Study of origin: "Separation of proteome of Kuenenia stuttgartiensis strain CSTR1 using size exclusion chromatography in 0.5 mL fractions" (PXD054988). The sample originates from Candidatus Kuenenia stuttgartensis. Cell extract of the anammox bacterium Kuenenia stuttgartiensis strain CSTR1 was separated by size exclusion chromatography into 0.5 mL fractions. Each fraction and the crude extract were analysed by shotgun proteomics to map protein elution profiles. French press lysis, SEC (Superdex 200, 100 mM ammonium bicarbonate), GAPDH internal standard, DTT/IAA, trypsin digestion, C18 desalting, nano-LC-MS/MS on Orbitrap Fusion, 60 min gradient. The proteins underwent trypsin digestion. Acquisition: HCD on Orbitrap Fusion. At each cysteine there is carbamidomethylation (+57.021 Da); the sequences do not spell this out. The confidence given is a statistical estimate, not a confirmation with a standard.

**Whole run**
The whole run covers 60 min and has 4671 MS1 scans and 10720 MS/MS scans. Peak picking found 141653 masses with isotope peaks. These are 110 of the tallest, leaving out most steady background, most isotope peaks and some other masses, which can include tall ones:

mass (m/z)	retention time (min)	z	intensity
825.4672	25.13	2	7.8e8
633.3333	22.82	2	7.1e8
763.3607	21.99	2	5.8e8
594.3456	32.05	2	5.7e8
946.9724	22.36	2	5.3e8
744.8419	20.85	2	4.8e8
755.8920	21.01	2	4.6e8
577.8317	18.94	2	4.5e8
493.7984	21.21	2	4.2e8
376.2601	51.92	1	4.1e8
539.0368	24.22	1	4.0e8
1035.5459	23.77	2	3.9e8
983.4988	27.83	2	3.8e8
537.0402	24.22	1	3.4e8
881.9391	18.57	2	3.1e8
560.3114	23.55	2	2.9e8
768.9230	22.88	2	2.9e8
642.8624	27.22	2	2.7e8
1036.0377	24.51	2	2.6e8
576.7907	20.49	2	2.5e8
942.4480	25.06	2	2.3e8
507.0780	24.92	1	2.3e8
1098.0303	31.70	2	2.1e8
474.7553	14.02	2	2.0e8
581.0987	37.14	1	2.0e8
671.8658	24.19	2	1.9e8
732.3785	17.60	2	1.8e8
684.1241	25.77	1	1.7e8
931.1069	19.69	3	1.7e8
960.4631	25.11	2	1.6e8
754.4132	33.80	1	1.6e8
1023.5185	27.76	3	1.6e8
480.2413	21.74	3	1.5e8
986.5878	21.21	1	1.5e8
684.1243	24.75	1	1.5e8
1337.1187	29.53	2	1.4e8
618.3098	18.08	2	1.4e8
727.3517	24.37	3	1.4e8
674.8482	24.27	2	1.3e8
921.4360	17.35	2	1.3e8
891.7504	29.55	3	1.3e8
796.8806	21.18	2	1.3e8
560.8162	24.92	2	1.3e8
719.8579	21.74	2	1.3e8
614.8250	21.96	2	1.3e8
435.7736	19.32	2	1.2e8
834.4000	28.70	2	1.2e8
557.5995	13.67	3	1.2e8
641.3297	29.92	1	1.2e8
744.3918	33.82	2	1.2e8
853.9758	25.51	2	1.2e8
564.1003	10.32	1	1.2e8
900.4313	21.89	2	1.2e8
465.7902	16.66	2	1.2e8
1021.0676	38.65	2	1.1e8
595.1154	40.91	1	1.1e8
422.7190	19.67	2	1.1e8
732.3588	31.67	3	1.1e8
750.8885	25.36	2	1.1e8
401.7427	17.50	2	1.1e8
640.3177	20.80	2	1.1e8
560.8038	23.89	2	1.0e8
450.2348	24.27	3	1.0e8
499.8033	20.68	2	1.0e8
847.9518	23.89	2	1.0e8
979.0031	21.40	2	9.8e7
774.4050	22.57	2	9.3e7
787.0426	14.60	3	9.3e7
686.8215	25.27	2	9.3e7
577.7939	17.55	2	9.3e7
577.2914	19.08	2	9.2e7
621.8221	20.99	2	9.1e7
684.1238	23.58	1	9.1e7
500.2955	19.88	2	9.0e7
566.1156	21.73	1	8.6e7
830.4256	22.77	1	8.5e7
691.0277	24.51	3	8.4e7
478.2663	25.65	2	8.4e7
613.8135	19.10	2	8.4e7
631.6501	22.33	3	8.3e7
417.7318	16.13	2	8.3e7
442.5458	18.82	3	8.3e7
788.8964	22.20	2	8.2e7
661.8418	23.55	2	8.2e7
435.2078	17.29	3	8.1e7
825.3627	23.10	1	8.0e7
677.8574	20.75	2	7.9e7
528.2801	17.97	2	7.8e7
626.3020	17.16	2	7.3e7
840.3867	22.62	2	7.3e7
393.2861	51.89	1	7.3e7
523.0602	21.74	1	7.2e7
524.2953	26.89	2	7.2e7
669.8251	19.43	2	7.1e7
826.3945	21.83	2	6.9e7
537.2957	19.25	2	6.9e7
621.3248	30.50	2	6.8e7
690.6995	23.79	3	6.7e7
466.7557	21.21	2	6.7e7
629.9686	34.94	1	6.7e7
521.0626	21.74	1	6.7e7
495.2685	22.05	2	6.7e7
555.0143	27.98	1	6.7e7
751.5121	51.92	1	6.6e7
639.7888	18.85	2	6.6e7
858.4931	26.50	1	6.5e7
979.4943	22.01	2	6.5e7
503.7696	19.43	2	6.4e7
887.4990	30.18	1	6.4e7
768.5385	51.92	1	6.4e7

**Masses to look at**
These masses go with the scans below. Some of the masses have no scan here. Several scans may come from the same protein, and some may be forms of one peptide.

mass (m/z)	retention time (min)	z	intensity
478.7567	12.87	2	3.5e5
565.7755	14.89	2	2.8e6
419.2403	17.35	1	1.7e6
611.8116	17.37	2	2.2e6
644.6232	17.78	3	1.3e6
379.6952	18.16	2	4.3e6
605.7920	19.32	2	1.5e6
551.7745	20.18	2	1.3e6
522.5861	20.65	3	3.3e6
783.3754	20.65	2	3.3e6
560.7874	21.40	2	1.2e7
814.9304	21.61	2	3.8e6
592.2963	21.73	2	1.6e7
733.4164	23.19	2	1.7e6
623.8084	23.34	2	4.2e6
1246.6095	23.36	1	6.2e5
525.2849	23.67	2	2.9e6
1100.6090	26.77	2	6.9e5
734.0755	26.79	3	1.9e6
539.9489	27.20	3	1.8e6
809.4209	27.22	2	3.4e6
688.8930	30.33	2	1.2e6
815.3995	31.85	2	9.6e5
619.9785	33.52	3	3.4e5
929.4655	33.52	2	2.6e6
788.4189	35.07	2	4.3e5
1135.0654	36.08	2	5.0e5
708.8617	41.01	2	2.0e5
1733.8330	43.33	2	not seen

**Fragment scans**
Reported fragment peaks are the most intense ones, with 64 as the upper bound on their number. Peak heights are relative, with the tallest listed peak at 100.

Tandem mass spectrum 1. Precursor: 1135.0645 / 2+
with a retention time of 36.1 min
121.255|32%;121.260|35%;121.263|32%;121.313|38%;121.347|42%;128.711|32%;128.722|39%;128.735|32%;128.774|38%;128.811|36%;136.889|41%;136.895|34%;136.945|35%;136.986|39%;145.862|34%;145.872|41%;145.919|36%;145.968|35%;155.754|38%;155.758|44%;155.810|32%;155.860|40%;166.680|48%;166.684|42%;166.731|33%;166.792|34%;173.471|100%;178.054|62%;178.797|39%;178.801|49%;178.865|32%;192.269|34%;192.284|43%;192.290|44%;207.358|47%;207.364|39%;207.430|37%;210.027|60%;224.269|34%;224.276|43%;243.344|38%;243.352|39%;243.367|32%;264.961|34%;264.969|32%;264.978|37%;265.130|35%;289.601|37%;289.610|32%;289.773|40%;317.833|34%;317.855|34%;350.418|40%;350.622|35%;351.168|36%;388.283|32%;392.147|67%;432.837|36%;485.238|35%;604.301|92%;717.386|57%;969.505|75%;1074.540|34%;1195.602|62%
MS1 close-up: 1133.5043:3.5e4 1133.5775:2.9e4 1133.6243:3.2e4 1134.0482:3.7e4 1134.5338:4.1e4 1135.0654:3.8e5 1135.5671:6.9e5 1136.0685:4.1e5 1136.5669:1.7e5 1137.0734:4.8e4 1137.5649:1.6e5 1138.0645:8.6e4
Assigned peaks: {"969.505": "y10", "1195.602": "y12 +PE", "604.301": "b5", "717.386": "b6 +I", "1074.540": "b9 +VEE", "485.238": "y5-H2O"}
Peptide: LVFEDIVEEPEPALANAENGI - 60%

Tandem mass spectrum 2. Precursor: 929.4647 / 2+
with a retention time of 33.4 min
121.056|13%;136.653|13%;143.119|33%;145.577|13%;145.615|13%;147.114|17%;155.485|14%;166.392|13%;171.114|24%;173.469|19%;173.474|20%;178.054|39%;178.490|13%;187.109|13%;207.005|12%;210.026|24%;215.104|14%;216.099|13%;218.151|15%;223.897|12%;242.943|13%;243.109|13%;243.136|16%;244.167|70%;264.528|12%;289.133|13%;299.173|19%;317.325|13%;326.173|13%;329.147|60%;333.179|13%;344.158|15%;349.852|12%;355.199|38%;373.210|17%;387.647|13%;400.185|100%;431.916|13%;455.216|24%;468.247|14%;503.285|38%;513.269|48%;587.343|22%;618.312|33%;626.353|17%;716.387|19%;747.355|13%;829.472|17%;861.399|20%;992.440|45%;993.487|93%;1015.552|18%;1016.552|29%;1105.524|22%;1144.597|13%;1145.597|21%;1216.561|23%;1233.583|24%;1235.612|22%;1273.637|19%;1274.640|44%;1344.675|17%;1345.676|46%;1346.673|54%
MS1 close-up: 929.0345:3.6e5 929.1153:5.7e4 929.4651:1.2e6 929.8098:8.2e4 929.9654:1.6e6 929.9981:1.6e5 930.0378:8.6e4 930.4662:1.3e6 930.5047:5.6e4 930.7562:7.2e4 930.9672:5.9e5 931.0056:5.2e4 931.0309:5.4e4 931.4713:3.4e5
Assigned peaks: {"147.114": "y1 +K", "244.167": "y2 +P", "373.210": "y3 +E", "587.343": "y5 +TI", "716.387": "y6 +E", "829.472": "y7 +L", "1015.552": "y8 +W", "1144.597": "y9 +E", "1273.637": "y10 +E", "1344.675": "y11 +A", "171.114": "b2 +GI", "355.199": "y3-H2O", "143.119": "a2", "344.158": "internal TNQ"}
Peptide: GITNQAEEWLETIEPK - 99%
Likely co-fragmented peptide: DVNALIQIMNENGIDAK, charge 2, m/z 929.47; its peaks: b2 215.104, y2 218.151, b3 329.147, y3 333.179, b4 400.185, y5 503.285, b5 513.269, b6 626.353

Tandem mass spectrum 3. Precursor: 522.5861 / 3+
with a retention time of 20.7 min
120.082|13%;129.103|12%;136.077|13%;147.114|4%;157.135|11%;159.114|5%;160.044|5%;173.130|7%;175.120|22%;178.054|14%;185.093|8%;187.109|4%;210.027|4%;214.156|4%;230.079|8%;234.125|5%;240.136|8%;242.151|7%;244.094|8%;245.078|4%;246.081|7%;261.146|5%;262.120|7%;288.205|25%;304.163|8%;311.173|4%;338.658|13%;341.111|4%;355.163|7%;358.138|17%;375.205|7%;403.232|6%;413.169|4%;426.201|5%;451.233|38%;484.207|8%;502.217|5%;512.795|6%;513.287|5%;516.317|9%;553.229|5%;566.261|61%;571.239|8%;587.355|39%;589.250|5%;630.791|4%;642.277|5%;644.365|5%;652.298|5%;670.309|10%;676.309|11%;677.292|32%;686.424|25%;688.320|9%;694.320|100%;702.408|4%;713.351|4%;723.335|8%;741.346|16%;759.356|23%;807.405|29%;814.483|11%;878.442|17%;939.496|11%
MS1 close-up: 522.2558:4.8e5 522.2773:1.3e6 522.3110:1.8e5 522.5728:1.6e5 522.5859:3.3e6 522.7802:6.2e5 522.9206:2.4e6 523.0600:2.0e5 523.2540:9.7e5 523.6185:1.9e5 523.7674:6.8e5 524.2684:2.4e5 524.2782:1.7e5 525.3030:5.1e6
Assigned peaks: {"175.120": "y1 +R", "304.163": "y2 +E", "451.233": "y3 +F", "566.261": "y4 +D", "694.320": "y5 +Q", "807.405": "y6 +I", "878.442": "y7 +A", "502.217": "b4", "589.250": "b5 +S", "688.320": "b6 +V", "759.356": "b7 +A", "676.309": "y5-H2O", "677.292": "y5-NH3", "338.658": "y5-H2O^2", "240.136": "b2-H2O", "355.163": "b3-H2O", "484.207": "b4-H2O", "571.239": "b5-H2O", "670.309": "b6-H2O", "741.346": "b7-H2O", "159.114": "internal SV-CO", "187.109": "internal SV", "214.156": "internal IQ-CO", "242.151": "internal IQ", "244.094": "internal QD", "245.078": "internal DE", "120.082": "imm(F)"}
Peptide: EKDESVAIQDFER - 99%

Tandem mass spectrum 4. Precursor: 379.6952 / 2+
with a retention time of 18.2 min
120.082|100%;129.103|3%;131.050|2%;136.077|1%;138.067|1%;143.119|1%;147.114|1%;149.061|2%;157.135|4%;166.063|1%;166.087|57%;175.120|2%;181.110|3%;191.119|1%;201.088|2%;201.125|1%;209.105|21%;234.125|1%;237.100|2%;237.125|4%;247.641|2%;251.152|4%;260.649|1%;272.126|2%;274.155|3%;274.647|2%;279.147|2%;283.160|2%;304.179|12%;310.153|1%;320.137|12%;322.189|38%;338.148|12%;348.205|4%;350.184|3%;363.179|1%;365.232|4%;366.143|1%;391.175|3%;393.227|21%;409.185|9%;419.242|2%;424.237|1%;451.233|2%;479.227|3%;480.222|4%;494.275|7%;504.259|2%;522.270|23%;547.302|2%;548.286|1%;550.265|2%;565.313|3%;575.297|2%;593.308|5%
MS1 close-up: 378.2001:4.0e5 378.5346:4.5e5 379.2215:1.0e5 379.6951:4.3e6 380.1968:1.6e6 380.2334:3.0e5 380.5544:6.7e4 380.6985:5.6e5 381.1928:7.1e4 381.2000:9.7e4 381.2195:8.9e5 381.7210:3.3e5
Assigned peaks: none made
Peptide: none found

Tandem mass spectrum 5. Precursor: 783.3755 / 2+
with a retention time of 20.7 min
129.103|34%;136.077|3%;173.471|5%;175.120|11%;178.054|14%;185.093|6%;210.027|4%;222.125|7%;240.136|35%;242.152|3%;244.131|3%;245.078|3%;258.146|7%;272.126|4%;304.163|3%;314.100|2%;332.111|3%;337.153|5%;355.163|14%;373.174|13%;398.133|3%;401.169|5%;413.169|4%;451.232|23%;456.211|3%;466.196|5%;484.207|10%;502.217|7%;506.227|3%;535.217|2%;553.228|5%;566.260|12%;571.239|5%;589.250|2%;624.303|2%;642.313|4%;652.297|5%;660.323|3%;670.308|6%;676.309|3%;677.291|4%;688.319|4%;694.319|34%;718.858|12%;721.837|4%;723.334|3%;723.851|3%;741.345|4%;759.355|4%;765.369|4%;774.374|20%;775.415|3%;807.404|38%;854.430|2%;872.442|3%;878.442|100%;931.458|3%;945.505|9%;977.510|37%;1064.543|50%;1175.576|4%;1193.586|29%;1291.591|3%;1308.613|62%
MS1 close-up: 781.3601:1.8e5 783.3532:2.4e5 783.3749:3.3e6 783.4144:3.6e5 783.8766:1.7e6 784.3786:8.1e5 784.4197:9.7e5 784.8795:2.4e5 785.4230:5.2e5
The same neutral mass as scan 3, in a different charge state and at about the same time. Shared peaks include that scan's b7, y1, y2, y3, y4, y5, y6 and y7.
Assigned peaks: {"175.120": "y1 +R", "304.163": "y2 +E", "451.232": "y3 +F", "566.260": "y4 +D", "694.319": "y5 +Q", "807.404": "y6 +I", "878.442": "y7 +A", "977.510": "y8 +V", "1064.543": "y9 +S", "1193.586": "y10 +E", "1308.613": "y11 +D", "718.858": "y12^2 +K", "258.146": "b2 +EK", "373.174": "b3 +D", "502.217": "b4 +E", "589.250": "b5 +S", "688.319": "b6 +V", "759.355": "b7 +A", "872.442": "b8 +I", "676.309": "y5-H2O", "677.291": "y5-NH3", "1175.576": "y10-H2O", "1291.591": "y11-NH3", "240.136": "b2-H2O", "355.163": "b3-H2O", "484.207": "b4-H2O", "571.239": "b5-H2O", "670.308": "b6-H2O", "741.345": "b7-H2O", "854.430": "b8-H2O", "660.323": "a6", "774.374": "precursor-H2O^2", "242.152": "internal IQ", "244.131": "internal KD", "245.078": "internal DE", "314.100": "internal DES-H2O", "332.111": "internal DES"}
Peptide: EKDESVAIQDFER - 99%

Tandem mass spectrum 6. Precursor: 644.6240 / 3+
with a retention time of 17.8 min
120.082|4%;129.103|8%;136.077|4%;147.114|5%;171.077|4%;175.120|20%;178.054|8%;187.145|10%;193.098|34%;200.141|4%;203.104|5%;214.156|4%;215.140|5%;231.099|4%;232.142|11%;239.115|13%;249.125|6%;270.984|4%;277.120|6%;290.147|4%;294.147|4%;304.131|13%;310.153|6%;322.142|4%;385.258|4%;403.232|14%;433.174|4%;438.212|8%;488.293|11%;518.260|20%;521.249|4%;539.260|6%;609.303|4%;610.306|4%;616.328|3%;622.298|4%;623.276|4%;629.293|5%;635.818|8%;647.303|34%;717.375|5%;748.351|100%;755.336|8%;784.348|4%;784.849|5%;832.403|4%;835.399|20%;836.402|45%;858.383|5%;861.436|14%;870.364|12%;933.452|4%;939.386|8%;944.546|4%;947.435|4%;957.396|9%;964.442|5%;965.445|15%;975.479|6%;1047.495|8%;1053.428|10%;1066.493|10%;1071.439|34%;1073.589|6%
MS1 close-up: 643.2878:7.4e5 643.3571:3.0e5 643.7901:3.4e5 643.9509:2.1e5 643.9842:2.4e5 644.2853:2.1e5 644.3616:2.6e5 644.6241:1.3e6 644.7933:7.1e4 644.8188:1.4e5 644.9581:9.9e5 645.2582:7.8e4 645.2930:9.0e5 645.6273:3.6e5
Assigned peaks: {"175.120": "y1 +R", "290.147": "y2 +D", "403.232": "y3 +I", "518.260": "y4 +D", "647.303": "y5 +E", "748.351": "y6 +T", "861.436": "y7 +I", "975.479": "y8 +N", "239.115": "b2 +TH", "310.153": "b3 +A", "438.212": "b4 +Q", "539.260": "b5 +T", "755.336": "b7 +TD", "870.364": "b8 +D", "957.396": "b9 +S", "1071.439": "b10 +N", "629.293": "y5-H2O", "521.249": "b5-H2O", "622.298": "b6-H2O", "623.276": "b6-NH3", "939.386": "b9-H2O", "1053.428": "b10-H2O", "187.145": "internal IT-CO", "203.104": "internal TT", "215.140": "internal IT", "231.099": "internal TE"}
Peptide: THAQTTDDSNITEDIDR - 99%

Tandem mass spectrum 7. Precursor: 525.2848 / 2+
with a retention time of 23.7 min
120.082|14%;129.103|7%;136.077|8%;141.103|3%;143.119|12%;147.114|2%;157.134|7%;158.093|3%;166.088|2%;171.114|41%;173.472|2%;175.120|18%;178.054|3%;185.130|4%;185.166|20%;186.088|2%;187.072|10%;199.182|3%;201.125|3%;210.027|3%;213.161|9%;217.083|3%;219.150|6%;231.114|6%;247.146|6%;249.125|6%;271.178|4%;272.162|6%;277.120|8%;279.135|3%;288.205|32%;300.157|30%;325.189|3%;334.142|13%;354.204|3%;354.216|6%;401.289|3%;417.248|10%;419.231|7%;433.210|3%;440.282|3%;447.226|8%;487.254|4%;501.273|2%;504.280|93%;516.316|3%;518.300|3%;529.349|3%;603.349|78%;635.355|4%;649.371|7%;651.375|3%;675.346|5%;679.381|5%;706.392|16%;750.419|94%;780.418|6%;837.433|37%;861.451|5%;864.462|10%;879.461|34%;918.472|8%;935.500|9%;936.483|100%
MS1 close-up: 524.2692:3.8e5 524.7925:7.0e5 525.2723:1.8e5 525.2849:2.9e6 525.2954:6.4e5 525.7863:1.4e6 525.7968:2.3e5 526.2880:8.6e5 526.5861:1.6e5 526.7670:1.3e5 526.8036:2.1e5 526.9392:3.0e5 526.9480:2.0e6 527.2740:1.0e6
Assigned peaks: {"175.120": "y1 +R", "288.205": "y2 +I", "417.248": "y3 +E", "504.280": "y4 +S", "603.349": "y5 +V", "750.419": "y6 +F", "879.461": "y7 +E", "936.483": "y8 +G", "171.114": "b2 +LG", "300.157": "b3 +E", "447.226": "b4 +F", "158.093": "y1-NH3", "271.178": "y2-NH3", "487.254": "y4-NH3", "861.451": "y7-H2O", "918.472": "y8-H2O", "143.119": "a2", "272.162": "a3", "419.231": "a4", "187.072": "internal GE", "217.083": "internal SE", "219.150": "internal FV-CO", "247.146": "internal FV", "249.125": "internal EF-CO", "277.120": "internal EF", "334.142": "internal GEF", "433.210": "internal GEFV", "120.082": "imm(F)"}
Peptide: LGEFVSEIR - 99%

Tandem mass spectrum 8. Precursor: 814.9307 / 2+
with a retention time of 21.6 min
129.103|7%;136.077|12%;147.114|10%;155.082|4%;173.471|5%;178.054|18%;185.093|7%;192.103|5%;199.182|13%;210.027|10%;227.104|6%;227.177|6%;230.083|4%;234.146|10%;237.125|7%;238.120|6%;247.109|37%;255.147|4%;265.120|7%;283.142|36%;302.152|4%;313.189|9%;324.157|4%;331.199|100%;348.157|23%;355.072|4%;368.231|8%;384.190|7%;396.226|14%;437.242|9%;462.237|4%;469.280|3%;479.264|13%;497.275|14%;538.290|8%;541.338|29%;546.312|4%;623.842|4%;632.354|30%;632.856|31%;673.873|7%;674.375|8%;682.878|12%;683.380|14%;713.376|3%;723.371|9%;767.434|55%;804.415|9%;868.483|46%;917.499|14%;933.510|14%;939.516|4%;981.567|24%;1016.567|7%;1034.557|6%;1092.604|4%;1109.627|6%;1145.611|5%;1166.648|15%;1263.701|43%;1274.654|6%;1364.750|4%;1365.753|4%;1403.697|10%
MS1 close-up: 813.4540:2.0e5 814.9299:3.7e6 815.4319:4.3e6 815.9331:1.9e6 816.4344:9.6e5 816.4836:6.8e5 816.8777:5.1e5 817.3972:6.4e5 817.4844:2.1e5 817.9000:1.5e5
Assigned peaks: {"147.114": "y1 +K", "234.146": "y2 +S", "331.199": "y3 +P", "541.338": "y5 +PI", "767.434": "y7 +PE", "868.483": "y8 +T", "981.567": "y9 +I", "1109.627": "y10 +Q", "1166.648": "y11 +G", "1263.701": "y12 +P", "632.354": "y12^2", "1364.750": "y13 +T", "682.878": "y13^2", "265.120": "b2 +YT", "129.103": "y1-H2O", "313.189": "y3-H2O", "1092.604": "y10-NH3", "546.312": "y10-H2O^2", "623.842": "y12-NH3^2", "673.873": "y13-H2O^2", "247.109": "b2-H2O", "348.157": "b3-H2O", "237.125": "a2", "155.082": "internal PG", "185.093": "internal PS", "227.104": "internal PE", "283.142": "internal PGQ", "324.157": "internal PEP", "384.190": "internal TPGQ", "396.226": "internal PGQI", "437.242": "internal PEPI", "497.275": "internal PGQIT", "136.077": "imm(Y)", "632.856": "y12^2 isotope", "674.375": "y13-H2O^2 isotope", "683.380": "y13^2 isotope", "1365.753": "y13 isotope"}
Peptide: YTTPGQITPEPIPSK - 99%

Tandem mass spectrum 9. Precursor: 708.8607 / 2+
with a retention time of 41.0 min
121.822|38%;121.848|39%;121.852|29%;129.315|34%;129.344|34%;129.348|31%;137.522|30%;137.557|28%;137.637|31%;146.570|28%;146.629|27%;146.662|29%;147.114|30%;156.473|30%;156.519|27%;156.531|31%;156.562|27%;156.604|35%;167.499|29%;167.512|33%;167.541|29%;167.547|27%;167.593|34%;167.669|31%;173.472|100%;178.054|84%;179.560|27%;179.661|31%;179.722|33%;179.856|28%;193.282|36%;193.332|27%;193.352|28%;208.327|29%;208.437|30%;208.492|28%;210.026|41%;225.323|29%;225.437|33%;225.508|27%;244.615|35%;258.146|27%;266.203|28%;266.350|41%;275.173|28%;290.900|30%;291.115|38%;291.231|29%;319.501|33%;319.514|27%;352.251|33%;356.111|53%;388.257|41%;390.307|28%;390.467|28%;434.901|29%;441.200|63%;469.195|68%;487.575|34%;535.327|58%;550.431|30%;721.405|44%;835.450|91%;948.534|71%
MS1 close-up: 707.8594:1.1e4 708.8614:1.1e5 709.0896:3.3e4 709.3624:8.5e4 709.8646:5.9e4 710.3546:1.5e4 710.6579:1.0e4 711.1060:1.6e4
Assigned peaks: {"147.114": "y1 +K", "275.173": "y2 +Q", "388.257": "y3 +L", "535.327": "y4 +F", "721.405": "y5 +W", "835.450": "y6 +N", "948.534": "y7 +L", "356.111": "b3 +[Gln->pyro-Glu]-QDE", "469.195": "b4 +I", "258.146": "y2-NH3", "441.200": "a4"}
Peptide: [Gln->pyro-Glu]-QDEILNWFLQK - 99%

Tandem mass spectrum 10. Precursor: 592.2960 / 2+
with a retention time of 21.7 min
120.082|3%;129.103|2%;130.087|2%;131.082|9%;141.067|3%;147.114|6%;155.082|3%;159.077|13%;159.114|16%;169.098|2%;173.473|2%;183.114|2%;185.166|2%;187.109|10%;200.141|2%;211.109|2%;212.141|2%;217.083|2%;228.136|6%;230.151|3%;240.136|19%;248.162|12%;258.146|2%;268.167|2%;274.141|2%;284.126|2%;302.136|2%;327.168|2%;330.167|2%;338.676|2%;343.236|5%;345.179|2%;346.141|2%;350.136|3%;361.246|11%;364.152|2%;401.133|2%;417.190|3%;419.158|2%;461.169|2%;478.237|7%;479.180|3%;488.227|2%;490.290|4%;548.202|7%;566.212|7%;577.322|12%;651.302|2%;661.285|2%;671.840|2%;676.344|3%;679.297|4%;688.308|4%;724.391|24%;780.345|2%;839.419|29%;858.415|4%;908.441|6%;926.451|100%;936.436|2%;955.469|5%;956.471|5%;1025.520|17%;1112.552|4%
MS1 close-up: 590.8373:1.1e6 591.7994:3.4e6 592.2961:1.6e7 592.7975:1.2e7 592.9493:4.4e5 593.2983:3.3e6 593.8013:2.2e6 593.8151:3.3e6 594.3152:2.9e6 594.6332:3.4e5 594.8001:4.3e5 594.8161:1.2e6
Assigned peaks: none made
Peptide: none found

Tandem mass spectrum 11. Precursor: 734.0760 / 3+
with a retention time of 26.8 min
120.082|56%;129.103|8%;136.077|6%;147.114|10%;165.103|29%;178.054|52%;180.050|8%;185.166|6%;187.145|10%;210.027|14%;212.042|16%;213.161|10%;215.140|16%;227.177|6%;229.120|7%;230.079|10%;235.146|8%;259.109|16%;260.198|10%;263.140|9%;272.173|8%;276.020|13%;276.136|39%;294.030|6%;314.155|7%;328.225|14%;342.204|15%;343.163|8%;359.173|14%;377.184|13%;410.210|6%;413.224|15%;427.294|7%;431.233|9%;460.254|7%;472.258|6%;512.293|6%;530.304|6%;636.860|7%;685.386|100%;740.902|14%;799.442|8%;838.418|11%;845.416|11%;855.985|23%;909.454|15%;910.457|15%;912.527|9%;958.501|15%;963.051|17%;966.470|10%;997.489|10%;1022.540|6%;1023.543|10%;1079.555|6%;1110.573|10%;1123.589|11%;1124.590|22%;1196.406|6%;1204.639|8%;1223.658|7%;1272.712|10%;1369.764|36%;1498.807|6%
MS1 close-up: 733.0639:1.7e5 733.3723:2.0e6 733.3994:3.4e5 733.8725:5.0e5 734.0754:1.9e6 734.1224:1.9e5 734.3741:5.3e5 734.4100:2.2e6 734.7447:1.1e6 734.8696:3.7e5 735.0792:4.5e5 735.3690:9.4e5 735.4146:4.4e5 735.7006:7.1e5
Assigned peaks: {"147.114": "y1 +K", "260.198": "y2 +L", "187.145": "y3^2 +I", "1272.712": "y11", "636.860": "y11^2", "1369.764": "y12 +P", "685.386": "y12^2", "799.442": "y14^2 +VE", "855.985": "y15^2 +I", "912.527": "y16^2 +I", "963.051": "y17^2 +T", "276.136": "b2 +FQ", "377.184": "b3 +T", "129.103": "y1-H2O", "259.109": "b2-NH3", "359.173": "b3-H2O", "472.258": "b4-H2O", "185.166": "internal IV-CO", "213.161": "internal IV", "215.140": "internal TI", "227.177": "internal II", "229.120": "internal VE", "328.225": "internal TII", "342.204": "internal IVE", "427.294": "internal TIIV", "120.082": "imm(F)"}
Peptide: FQTIIVEPPSKEETVEILK - 99%
Likely co-fragmented peptide: YVFVIDENNVVR, charge 2, m/z 733.89; its peaks: b2 263.140, b3 410.210, y7 845.416, y8 958.501, y10 1204.639

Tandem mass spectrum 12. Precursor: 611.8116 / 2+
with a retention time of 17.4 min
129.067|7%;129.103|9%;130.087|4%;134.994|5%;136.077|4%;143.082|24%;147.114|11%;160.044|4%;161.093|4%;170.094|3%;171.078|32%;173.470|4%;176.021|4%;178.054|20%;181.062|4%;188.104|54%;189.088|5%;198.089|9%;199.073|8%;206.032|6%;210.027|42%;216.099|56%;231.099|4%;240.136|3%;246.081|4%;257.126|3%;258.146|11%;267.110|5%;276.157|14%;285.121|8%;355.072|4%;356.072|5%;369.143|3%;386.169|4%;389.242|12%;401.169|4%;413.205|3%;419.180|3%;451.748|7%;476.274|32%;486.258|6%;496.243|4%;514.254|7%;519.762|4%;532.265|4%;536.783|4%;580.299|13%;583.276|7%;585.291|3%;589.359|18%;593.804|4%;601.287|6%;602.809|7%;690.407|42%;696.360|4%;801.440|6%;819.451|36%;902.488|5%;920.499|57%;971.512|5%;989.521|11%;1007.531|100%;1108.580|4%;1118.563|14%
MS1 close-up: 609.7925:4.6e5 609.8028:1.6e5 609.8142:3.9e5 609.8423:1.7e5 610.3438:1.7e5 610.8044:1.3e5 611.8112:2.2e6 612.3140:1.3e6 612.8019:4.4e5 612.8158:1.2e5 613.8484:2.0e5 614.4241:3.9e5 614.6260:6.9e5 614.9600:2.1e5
Assigned peaks: {"147.114": "y1 +K", "276.157": "y2 +E", "389.242": "y3 +I", "476.274": "y4 +S", "589.359": "y5 +L", "690.407": "y6 +T", "819.451": "y7 +E", "920.499": "y8 +T", "1007.531": "y9 +S", "1108.580": "y10 +T", "216.099": "b2 +NT", "129.103": "y1-H2O", "130.087": "y1-NH3", "258.146": "y2-H2O", "801.440": "y7-H2O", "902.488": "y8-H2O", "451.748": "y8-H2O^2", "989.521": "y9-H2O", "198.089": "b2-H2O", "199.073": "b2-NH3", "285.121": "b3-H2O", "386.169": "b4-H2O", "188.104": "a2", "602.809": "precursor-H2O^2", "161.093": "internal TS-CO", "171.078": "internal TS-H2O", "189.088": "internal TS", "231.099": "internal TE", "419.180": "internal TSTE"}
Peptide: NTSTETLSIEK - 99%

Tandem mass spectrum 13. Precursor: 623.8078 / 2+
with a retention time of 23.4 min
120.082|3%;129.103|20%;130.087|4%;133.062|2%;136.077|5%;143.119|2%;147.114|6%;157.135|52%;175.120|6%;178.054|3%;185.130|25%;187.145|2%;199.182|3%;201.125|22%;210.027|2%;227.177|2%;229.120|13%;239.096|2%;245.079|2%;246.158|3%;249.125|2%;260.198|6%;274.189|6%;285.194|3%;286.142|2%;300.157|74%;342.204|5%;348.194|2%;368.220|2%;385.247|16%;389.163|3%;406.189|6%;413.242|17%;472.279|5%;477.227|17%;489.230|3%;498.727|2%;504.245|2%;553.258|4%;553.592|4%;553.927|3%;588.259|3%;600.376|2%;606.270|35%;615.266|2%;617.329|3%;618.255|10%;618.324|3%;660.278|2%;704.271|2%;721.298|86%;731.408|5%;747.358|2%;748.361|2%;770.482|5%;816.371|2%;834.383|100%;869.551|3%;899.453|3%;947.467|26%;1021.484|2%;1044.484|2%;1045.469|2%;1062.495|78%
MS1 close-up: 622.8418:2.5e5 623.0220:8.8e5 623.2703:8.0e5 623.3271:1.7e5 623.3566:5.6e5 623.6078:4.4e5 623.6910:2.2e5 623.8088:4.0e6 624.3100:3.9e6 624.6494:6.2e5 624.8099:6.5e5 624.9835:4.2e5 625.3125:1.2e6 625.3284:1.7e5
Assigned peaks: {"175.120": "y1 +R", "246.158": "y2 +A", "406.189": "y3 +C", "477.227": "y4 +A", "606.270": "y5 +E", "721.298": "y6 +D", "834.383": "y7 +I", "947.467": "y8 +I", "1062.495": "y9 +D", "185.130": "b2 +AI", "300.157": "b3 +D", "413.242": "b4 +I", "389.163": "y3-NH3", "588.259": "y5-H2O", "704.271": "y6-NH3", "816.371": "y7-H2O", "1044.484": "y9-H2O", "1045.469": "y9-NH3", "157.135": "a2", "385.247": "a4", "199.182": "internal II-CO", "201.125": "internal ID-CO", "227.177": "internal II", "229.120": "internal ID", "245.079": "internal DE", "342.204": "internal IDI"}
Peptide: AIDIIDEACAR - 99%

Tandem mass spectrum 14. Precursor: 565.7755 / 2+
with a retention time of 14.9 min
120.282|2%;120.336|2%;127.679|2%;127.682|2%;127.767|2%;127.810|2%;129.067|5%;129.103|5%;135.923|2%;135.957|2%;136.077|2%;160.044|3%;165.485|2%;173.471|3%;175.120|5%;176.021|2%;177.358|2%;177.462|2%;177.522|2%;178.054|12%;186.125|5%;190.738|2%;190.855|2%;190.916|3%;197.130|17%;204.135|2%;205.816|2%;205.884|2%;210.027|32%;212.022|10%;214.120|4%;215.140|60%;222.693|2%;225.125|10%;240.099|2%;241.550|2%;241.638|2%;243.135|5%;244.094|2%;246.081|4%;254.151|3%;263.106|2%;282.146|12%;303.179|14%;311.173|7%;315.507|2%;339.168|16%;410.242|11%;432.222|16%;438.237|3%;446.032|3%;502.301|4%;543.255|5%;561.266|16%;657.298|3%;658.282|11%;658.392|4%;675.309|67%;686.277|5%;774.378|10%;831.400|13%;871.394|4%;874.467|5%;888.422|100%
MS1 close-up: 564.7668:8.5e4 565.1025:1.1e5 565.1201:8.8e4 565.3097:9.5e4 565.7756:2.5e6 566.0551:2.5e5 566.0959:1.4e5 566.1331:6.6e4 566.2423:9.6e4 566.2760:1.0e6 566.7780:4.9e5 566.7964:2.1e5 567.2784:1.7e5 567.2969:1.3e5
Assigned peaks: none made
Peptide: unknown

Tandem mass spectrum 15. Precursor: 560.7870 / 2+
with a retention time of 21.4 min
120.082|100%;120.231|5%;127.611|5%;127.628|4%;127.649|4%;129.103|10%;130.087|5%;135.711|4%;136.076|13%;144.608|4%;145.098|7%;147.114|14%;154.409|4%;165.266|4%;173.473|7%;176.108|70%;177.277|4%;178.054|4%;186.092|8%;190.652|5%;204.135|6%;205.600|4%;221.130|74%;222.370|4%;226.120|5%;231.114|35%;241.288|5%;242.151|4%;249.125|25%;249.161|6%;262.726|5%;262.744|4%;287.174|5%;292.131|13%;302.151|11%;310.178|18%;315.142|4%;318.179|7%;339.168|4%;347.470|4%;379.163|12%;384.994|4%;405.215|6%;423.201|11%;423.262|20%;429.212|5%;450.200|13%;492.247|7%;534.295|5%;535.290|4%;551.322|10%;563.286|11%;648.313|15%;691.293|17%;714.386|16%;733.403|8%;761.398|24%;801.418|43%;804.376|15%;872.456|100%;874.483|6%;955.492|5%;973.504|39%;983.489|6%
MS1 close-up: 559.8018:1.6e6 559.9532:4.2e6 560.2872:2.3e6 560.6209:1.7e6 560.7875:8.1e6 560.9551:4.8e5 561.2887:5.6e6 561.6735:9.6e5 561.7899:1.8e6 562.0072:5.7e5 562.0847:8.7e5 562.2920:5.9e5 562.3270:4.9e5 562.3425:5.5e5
Assigned peaks: none made
Peptide: unassigned

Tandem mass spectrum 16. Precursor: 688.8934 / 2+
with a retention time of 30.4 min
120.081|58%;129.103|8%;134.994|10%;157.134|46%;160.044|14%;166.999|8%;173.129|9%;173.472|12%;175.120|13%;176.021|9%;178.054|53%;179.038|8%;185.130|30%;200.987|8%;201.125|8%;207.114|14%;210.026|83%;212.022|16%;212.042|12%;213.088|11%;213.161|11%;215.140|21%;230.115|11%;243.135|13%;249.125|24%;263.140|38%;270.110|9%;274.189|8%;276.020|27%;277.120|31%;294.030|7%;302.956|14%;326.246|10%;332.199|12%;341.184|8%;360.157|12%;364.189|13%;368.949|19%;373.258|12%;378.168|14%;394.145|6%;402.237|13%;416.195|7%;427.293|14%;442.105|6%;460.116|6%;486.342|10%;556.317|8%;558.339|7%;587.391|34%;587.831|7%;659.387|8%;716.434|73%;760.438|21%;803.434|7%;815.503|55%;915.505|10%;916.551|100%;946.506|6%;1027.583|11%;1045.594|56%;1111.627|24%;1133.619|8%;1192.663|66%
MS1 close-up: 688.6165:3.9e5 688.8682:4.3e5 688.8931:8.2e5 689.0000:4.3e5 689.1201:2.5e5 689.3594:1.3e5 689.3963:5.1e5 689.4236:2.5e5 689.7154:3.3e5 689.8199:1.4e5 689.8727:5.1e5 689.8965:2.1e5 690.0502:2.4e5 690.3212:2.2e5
Assigned peaks: {"175.120": "y1 +R", "274.189": "y2 +V", "373.258": "y3 +V", "486.342": "y4 +I", "587.391": "y5 +T", "716.434": "y6 +E", "815.503": "y7 +V", "916.551": "y8 +T", "1045.594": "y9 +E", "1192.663": "y10 +F", "185.130": "b2 +AI", "332.199": "b3 +F", "1027.583": "y9-H2O", "587.831": "y10-H2O^2", "157.134": "a2", "173.129": "internal TV-CO", "201.125": "internal TV", "213.161": "internal IV", "215.140": "internal TI", "249.125": "internal FE-CO", "277.120": "internal FE", "360.157": "internal FET-H2O", "378.168": "internal FET", "120.081": "imm(F)"}
Peptide: AIFETVETIVVR - 99%

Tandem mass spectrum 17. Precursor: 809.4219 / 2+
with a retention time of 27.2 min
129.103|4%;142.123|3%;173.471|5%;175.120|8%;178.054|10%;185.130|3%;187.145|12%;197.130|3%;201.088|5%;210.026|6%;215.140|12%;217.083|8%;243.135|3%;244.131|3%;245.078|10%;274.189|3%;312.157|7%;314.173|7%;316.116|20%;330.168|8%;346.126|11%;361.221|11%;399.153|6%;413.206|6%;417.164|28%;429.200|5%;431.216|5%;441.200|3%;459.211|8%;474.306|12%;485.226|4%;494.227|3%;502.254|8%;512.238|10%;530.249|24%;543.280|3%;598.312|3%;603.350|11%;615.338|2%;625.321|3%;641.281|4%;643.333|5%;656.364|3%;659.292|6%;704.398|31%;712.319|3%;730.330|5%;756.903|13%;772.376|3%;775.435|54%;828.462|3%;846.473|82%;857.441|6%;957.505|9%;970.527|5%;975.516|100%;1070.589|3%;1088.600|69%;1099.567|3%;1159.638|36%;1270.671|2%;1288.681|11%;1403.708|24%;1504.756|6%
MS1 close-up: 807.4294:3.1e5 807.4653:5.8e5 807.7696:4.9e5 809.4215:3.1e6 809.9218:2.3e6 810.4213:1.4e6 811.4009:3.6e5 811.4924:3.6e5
Assigned peaks: {"175.120": "y1 +R", "274.189": "y2 +V", "361.221": "y3 +S", "474.306": "y4 +L", "603.350": "y5 +E", "704.398": "y6 +T", "775.435": "y7 +A", "846.473": "y8 +A", "975.516": "y9 +E", "1088.600": "y10 +L", "1159.638": "y11 +A", "1288.681": "y12 +E", "1403.708": "y13 +D", "1504.756": "y14 +T", "215.140": "b2 +IT", "330.168": "b3 +D", "459.211": "b4 +E", "530.249": "b5 +A", "643.333": "b6 +L", "772.376": "b7 +E", "828.462": "y8-H2O", "957.505": "y9-H2O", "1070.589": "y10-H2O", "1270.671": "y12-H2O", "197.130": "b2-H2O", "312.157": "b3-H2O", "441.200": "b4-H2O", "512.238": "b5-H2O", "625.321": "b6-H2O", "187.145": "a2", "431.216": "a4", "502.254": "a5", "615.338": "a6", "185.130": "internal AL", "201.088": "internal EA", "217.083": "internal TD", "243.135": "internal LE", "244.131": "internal AAT", "245.078": "internal DE", "314.173": "internal EAL", "316.116": "internal DEA", "346.126": "internal TDE", "417.164": "internal TDEA", "429.200": "internal DEAL"}
Peptide: ITDEALEAATELSVR - 99%

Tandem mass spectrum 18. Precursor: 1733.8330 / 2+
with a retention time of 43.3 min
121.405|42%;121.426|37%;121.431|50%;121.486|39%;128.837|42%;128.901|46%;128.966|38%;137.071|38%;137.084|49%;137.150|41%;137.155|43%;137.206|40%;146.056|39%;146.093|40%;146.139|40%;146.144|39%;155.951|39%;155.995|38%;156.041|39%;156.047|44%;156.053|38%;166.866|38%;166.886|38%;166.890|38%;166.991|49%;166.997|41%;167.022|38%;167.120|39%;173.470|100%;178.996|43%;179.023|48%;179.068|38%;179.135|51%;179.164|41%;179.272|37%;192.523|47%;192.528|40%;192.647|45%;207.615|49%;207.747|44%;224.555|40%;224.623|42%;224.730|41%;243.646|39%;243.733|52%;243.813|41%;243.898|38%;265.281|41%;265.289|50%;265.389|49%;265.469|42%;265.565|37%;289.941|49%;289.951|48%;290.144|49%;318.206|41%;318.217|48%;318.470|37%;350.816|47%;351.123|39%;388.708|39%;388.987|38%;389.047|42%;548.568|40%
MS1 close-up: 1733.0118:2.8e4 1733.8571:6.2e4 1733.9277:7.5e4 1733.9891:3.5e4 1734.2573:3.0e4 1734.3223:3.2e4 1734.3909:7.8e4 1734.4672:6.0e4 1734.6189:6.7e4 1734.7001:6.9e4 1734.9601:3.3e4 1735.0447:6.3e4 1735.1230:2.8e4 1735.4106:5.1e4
Assigned peaks: none made
Peptide: none found

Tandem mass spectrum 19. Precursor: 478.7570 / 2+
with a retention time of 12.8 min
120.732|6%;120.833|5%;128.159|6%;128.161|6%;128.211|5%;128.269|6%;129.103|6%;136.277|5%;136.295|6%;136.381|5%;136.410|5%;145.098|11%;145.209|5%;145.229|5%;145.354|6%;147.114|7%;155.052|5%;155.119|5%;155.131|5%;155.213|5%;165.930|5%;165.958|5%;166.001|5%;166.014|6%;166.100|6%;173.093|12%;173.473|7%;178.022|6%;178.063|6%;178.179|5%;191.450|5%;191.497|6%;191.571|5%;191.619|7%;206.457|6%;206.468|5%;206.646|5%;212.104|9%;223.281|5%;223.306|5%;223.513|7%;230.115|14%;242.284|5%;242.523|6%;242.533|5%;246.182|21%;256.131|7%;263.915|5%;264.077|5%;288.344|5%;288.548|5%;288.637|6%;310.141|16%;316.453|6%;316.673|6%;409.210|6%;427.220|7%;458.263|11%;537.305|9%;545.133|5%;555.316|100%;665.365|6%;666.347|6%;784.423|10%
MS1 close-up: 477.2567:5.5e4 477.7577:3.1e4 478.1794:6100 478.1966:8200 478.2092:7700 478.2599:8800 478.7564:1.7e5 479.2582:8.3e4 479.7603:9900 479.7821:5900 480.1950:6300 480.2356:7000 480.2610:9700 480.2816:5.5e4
Assigned peaks: {"147.114": "y1 +K", "246.182": "y2 +V", "458.263": "y4 +PD", "555.316": "y5 +P", "784.423": "y7 +TQ", "173.093": "b2 +AT", "129.103": "y1-H2O", "537.305": "y5-H2O", "665.365": "y6-H2O", "666.347": "y6-NH3", "256.131": "b3-H2O", "145.098": "a2", "310.141": "internal PPD", "409.210": "internal PPDV"}
Peptide: ATTQPPDVK - 80%

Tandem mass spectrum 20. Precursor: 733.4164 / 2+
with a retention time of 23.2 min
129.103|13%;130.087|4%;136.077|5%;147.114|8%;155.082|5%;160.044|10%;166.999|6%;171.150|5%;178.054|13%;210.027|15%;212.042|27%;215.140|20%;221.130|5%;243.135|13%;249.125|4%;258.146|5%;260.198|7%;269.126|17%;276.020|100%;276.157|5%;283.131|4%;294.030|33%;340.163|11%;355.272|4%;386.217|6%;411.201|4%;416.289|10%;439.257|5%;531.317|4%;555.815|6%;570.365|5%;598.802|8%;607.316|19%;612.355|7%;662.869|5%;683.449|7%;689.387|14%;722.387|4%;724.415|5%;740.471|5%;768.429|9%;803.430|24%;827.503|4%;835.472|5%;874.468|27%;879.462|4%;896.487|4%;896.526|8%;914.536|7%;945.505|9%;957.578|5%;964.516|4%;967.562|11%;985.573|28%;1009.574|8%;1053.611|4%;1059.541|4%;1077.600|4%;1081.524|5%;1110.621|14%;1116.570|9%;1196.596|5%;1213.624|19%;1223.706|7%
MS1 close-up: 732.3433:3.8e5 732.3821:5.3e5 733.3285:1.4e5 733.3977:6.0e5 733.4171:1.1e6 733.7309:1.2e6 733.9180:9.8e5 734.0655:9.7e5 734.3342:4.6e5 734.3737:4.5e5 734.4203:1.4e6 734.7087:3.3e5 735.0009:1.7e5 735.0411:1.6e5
Assigned peaks: {"147.114": "y1 +K", "276.157": "y2 +E", "768.429": "y6", "896.487": "y7 +Q", "1009.574": "y8 +L", "1110.621": "y9 +T", "555.815": "y9^2", "1223.706": "y10 +I", "612.355": "y10^2", "243.135": "b2 +EI", "835.472": "b7", "964.516": "b8 +E", "1077.600": "b9 +L", "129.103": "y1-H2O", "130.087": "y1-NH3", "258.146": "y2-H2O", "879.462": "y7-NH3", "439.257": "b4-H2O", "215.140": "a2", "724.415": "precursor-H2O^2"}
Peptide: EIITLQHELIEK - 99%

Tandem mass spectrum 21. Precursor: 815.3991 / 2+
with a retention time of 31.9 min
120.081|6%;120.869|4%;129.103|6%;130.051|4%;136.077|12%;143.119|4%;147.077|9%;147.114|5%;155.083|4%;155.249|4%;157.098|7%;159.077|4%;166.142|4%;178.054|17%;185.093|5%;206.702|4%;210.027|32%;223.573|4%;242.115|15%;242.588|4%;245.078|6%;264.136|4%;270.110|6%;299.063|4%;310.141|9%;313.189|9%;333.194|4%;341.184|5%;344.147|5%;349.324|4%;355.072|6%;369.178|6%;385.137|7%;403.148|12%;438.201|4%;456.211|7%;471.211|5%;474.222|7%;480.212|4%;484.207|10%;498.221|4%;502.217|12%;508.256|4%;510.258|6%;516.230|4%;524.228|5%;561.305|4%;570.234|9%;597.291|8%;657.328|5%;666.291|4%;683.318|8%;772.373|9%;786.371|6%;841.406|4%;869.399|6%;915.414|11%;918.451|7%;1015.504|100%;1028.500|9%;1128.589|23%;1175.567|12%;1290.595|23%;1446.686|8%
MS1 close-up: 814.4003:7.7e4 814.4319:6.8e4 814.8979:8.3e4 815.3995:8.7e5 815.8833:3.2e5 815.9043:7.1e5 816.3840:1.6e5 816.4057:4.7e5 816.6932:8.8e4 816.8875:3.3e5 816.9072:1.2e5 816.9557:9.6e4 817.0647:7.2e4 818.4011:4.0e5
Assigned peaks: {"147.114": "y1 +K", "333.194": "y2 +W", "561.305": "y4 +DL", "918.451": "y7 +GNW", "1015.504": "y8 +P", "508.256": "y8^2", "1128.589": "y9 +L", "159.077": "b2 +GT", "403.148": "b4 +ED", "502.217": "b5 +V", "129.103": "y1-H2O", "270.110": "b3-H2O", "385.137": "b4-H2O", "484.207": "b5-H2O", "597.291": "b6-H2O", "474.222": "a5", "344.147": "internal EDV", "570.234": "internal PGNWD", "683.318": "internal PGNWDL"}
Peptide: GTEDVLPGNWDLWK - 99%

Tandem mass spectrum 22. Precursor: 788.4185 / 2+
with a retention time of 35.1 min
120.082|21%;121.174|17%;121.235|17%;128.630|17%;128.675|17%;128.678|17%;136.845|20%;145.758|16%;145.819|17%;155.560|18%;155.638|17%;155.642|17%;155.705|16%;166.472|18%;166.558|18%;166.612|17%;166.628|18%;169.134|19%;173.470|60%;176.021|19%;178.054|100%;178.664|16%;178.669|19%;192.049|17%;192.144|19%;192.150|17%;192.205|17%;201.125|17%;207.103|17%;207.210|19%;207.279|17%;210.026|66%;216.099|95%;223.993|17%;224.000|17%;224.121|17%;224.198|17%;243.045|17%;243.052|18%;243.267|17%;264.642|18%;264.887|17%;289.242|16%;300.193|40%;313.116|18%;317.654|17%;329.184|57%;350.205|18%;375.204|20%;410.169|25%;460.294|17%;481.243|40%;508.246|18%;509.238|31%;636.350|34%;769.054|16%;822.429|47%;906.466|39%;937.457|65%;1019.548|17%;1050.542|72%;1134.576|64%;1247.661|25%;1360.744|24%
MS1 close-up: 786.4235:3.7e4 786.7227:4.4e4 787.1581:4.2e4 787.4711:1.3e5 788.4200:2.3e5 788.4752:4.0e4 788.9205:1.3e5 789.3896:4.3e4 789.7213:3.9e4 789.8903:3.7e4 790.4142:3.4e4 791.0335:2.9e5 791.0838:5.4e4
Assigned peaks: {"508.246": "y4", "906.466": "y8", "1019.548": "y9 +I", "1134.576": "y10 +D", "1247.661": "y11 +I", "1360.744": "y12 +L", "216.099": "b2 +SQ", "329.184": "b3 +L"}
Peptide: SQLIDIADLVTEMK - 90%

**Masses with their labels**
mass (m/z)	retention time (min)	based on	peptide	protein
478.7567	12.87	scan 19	ATTQPPDVK (uncertain)	clpC, if the peptide is right
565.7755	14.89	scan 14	unknown	-
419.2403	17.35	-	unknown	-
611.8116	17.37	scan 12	NTSTETLSIEK	SPOR domain-containing protein (Q1PX67)
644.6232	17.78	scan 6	THAQTTDDSNITEDIDR	ydgH
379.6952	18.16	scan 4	unknown	-
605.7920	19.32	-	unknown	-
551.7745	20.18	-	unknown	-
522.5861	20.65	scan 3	EKDESVAIQDFER	clpC
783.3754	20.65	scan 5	EKDESVAIQDFER	clpC
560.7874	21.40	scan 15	unknown	-
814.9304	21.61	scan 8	YTTPGQITPEPIPSK	SPOR domain-containing protein (Q1PX67)
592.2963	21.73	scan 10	unknown	-
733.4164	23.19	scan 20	EIITLQHELIEK	pnp
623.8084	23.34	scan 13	AIDIIDEACAR	clpC
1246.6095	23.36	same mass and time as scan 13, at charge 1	AIDIIDEACAR	clpC
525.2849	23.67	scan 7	LGEFVSEIR	ydgH
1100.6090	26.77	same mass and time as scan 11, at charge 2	FQTIIVEPPSKEETVEILK	clpC
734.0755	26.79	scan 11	FQTIIVEPPSKEETVEILK	clpC
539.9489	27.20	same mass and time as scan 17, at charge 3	ITDEALEAATELSVR	clpC
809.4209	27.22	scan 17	ITDEALEAATELSVR	clpC
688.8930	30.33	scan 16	AIFETVETIVVR	pnp
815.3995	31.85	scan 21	GTEDVLPGNWDLWK	hisS
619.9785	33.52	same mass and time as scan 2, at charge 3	GITNQAEEWLETIEPK	SPOR domain-containing protein (Q1PX67)
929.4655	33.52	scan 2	GITNQAEEWLETIEPK	SPOR domain-containing protein (Q1PX67)
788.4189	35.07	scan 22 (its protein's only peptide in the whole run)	SQLIDIADLVTEMK	corrinoid adenosyltransferase (A0A2C9CDJ6) (rests on one peptide)
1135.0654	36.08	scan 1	LVFEDIVEEPEPALANAENGI (uncertain)	clpC, if the peptide is right
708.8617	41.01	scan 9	[Gln->pyro-Glu]-QDEILNWFLQK	hisS
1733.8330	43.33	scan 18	unknown	-

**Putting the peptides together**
- Scans 2, 8 and 12: 3 peptides of SPOR domain-containing protein (KsCSTR_43070, Q1PX67, Kuenenia stuttgartiensis). These scans cover residues 86-96, 102-116 and 170-185 of its 318 residues.
- Scans 3, 5, 11, 13 and 17: 4 peptides of Chaperone protein ClpB (clpC, Q1Q1E8, Kuenenia stuttgartiensis). These scans cover residues 339-357, 371-385, 396-406 and 431-443 of its 826 residues. Scans 1 and 19 may belong here too.
- Scans 6 and 7: 2 peptides of Membrane protein YdgH (ydgH, Q1Q069, Kuenenia stuttgartiensis). These scans cover residues 165-181 and 723-731 of its 916 residues.
- Scans 9 and 21: 2 peptides of Histidine--tRNA ligase (hisS, Q1PXT4, Kuenenia stuttgartiensis). These scans cover residues 18-31 and 425-435 of its 436 residues.
- Scans 16 and 20: 2 peptides of Polyribonucleotide nucleotidyltransferase (pnp, A0A6G7GXC4, Kuenenia stuttgartiensis). These scans cover residues 213-224 and 296-307 of its 703 residues.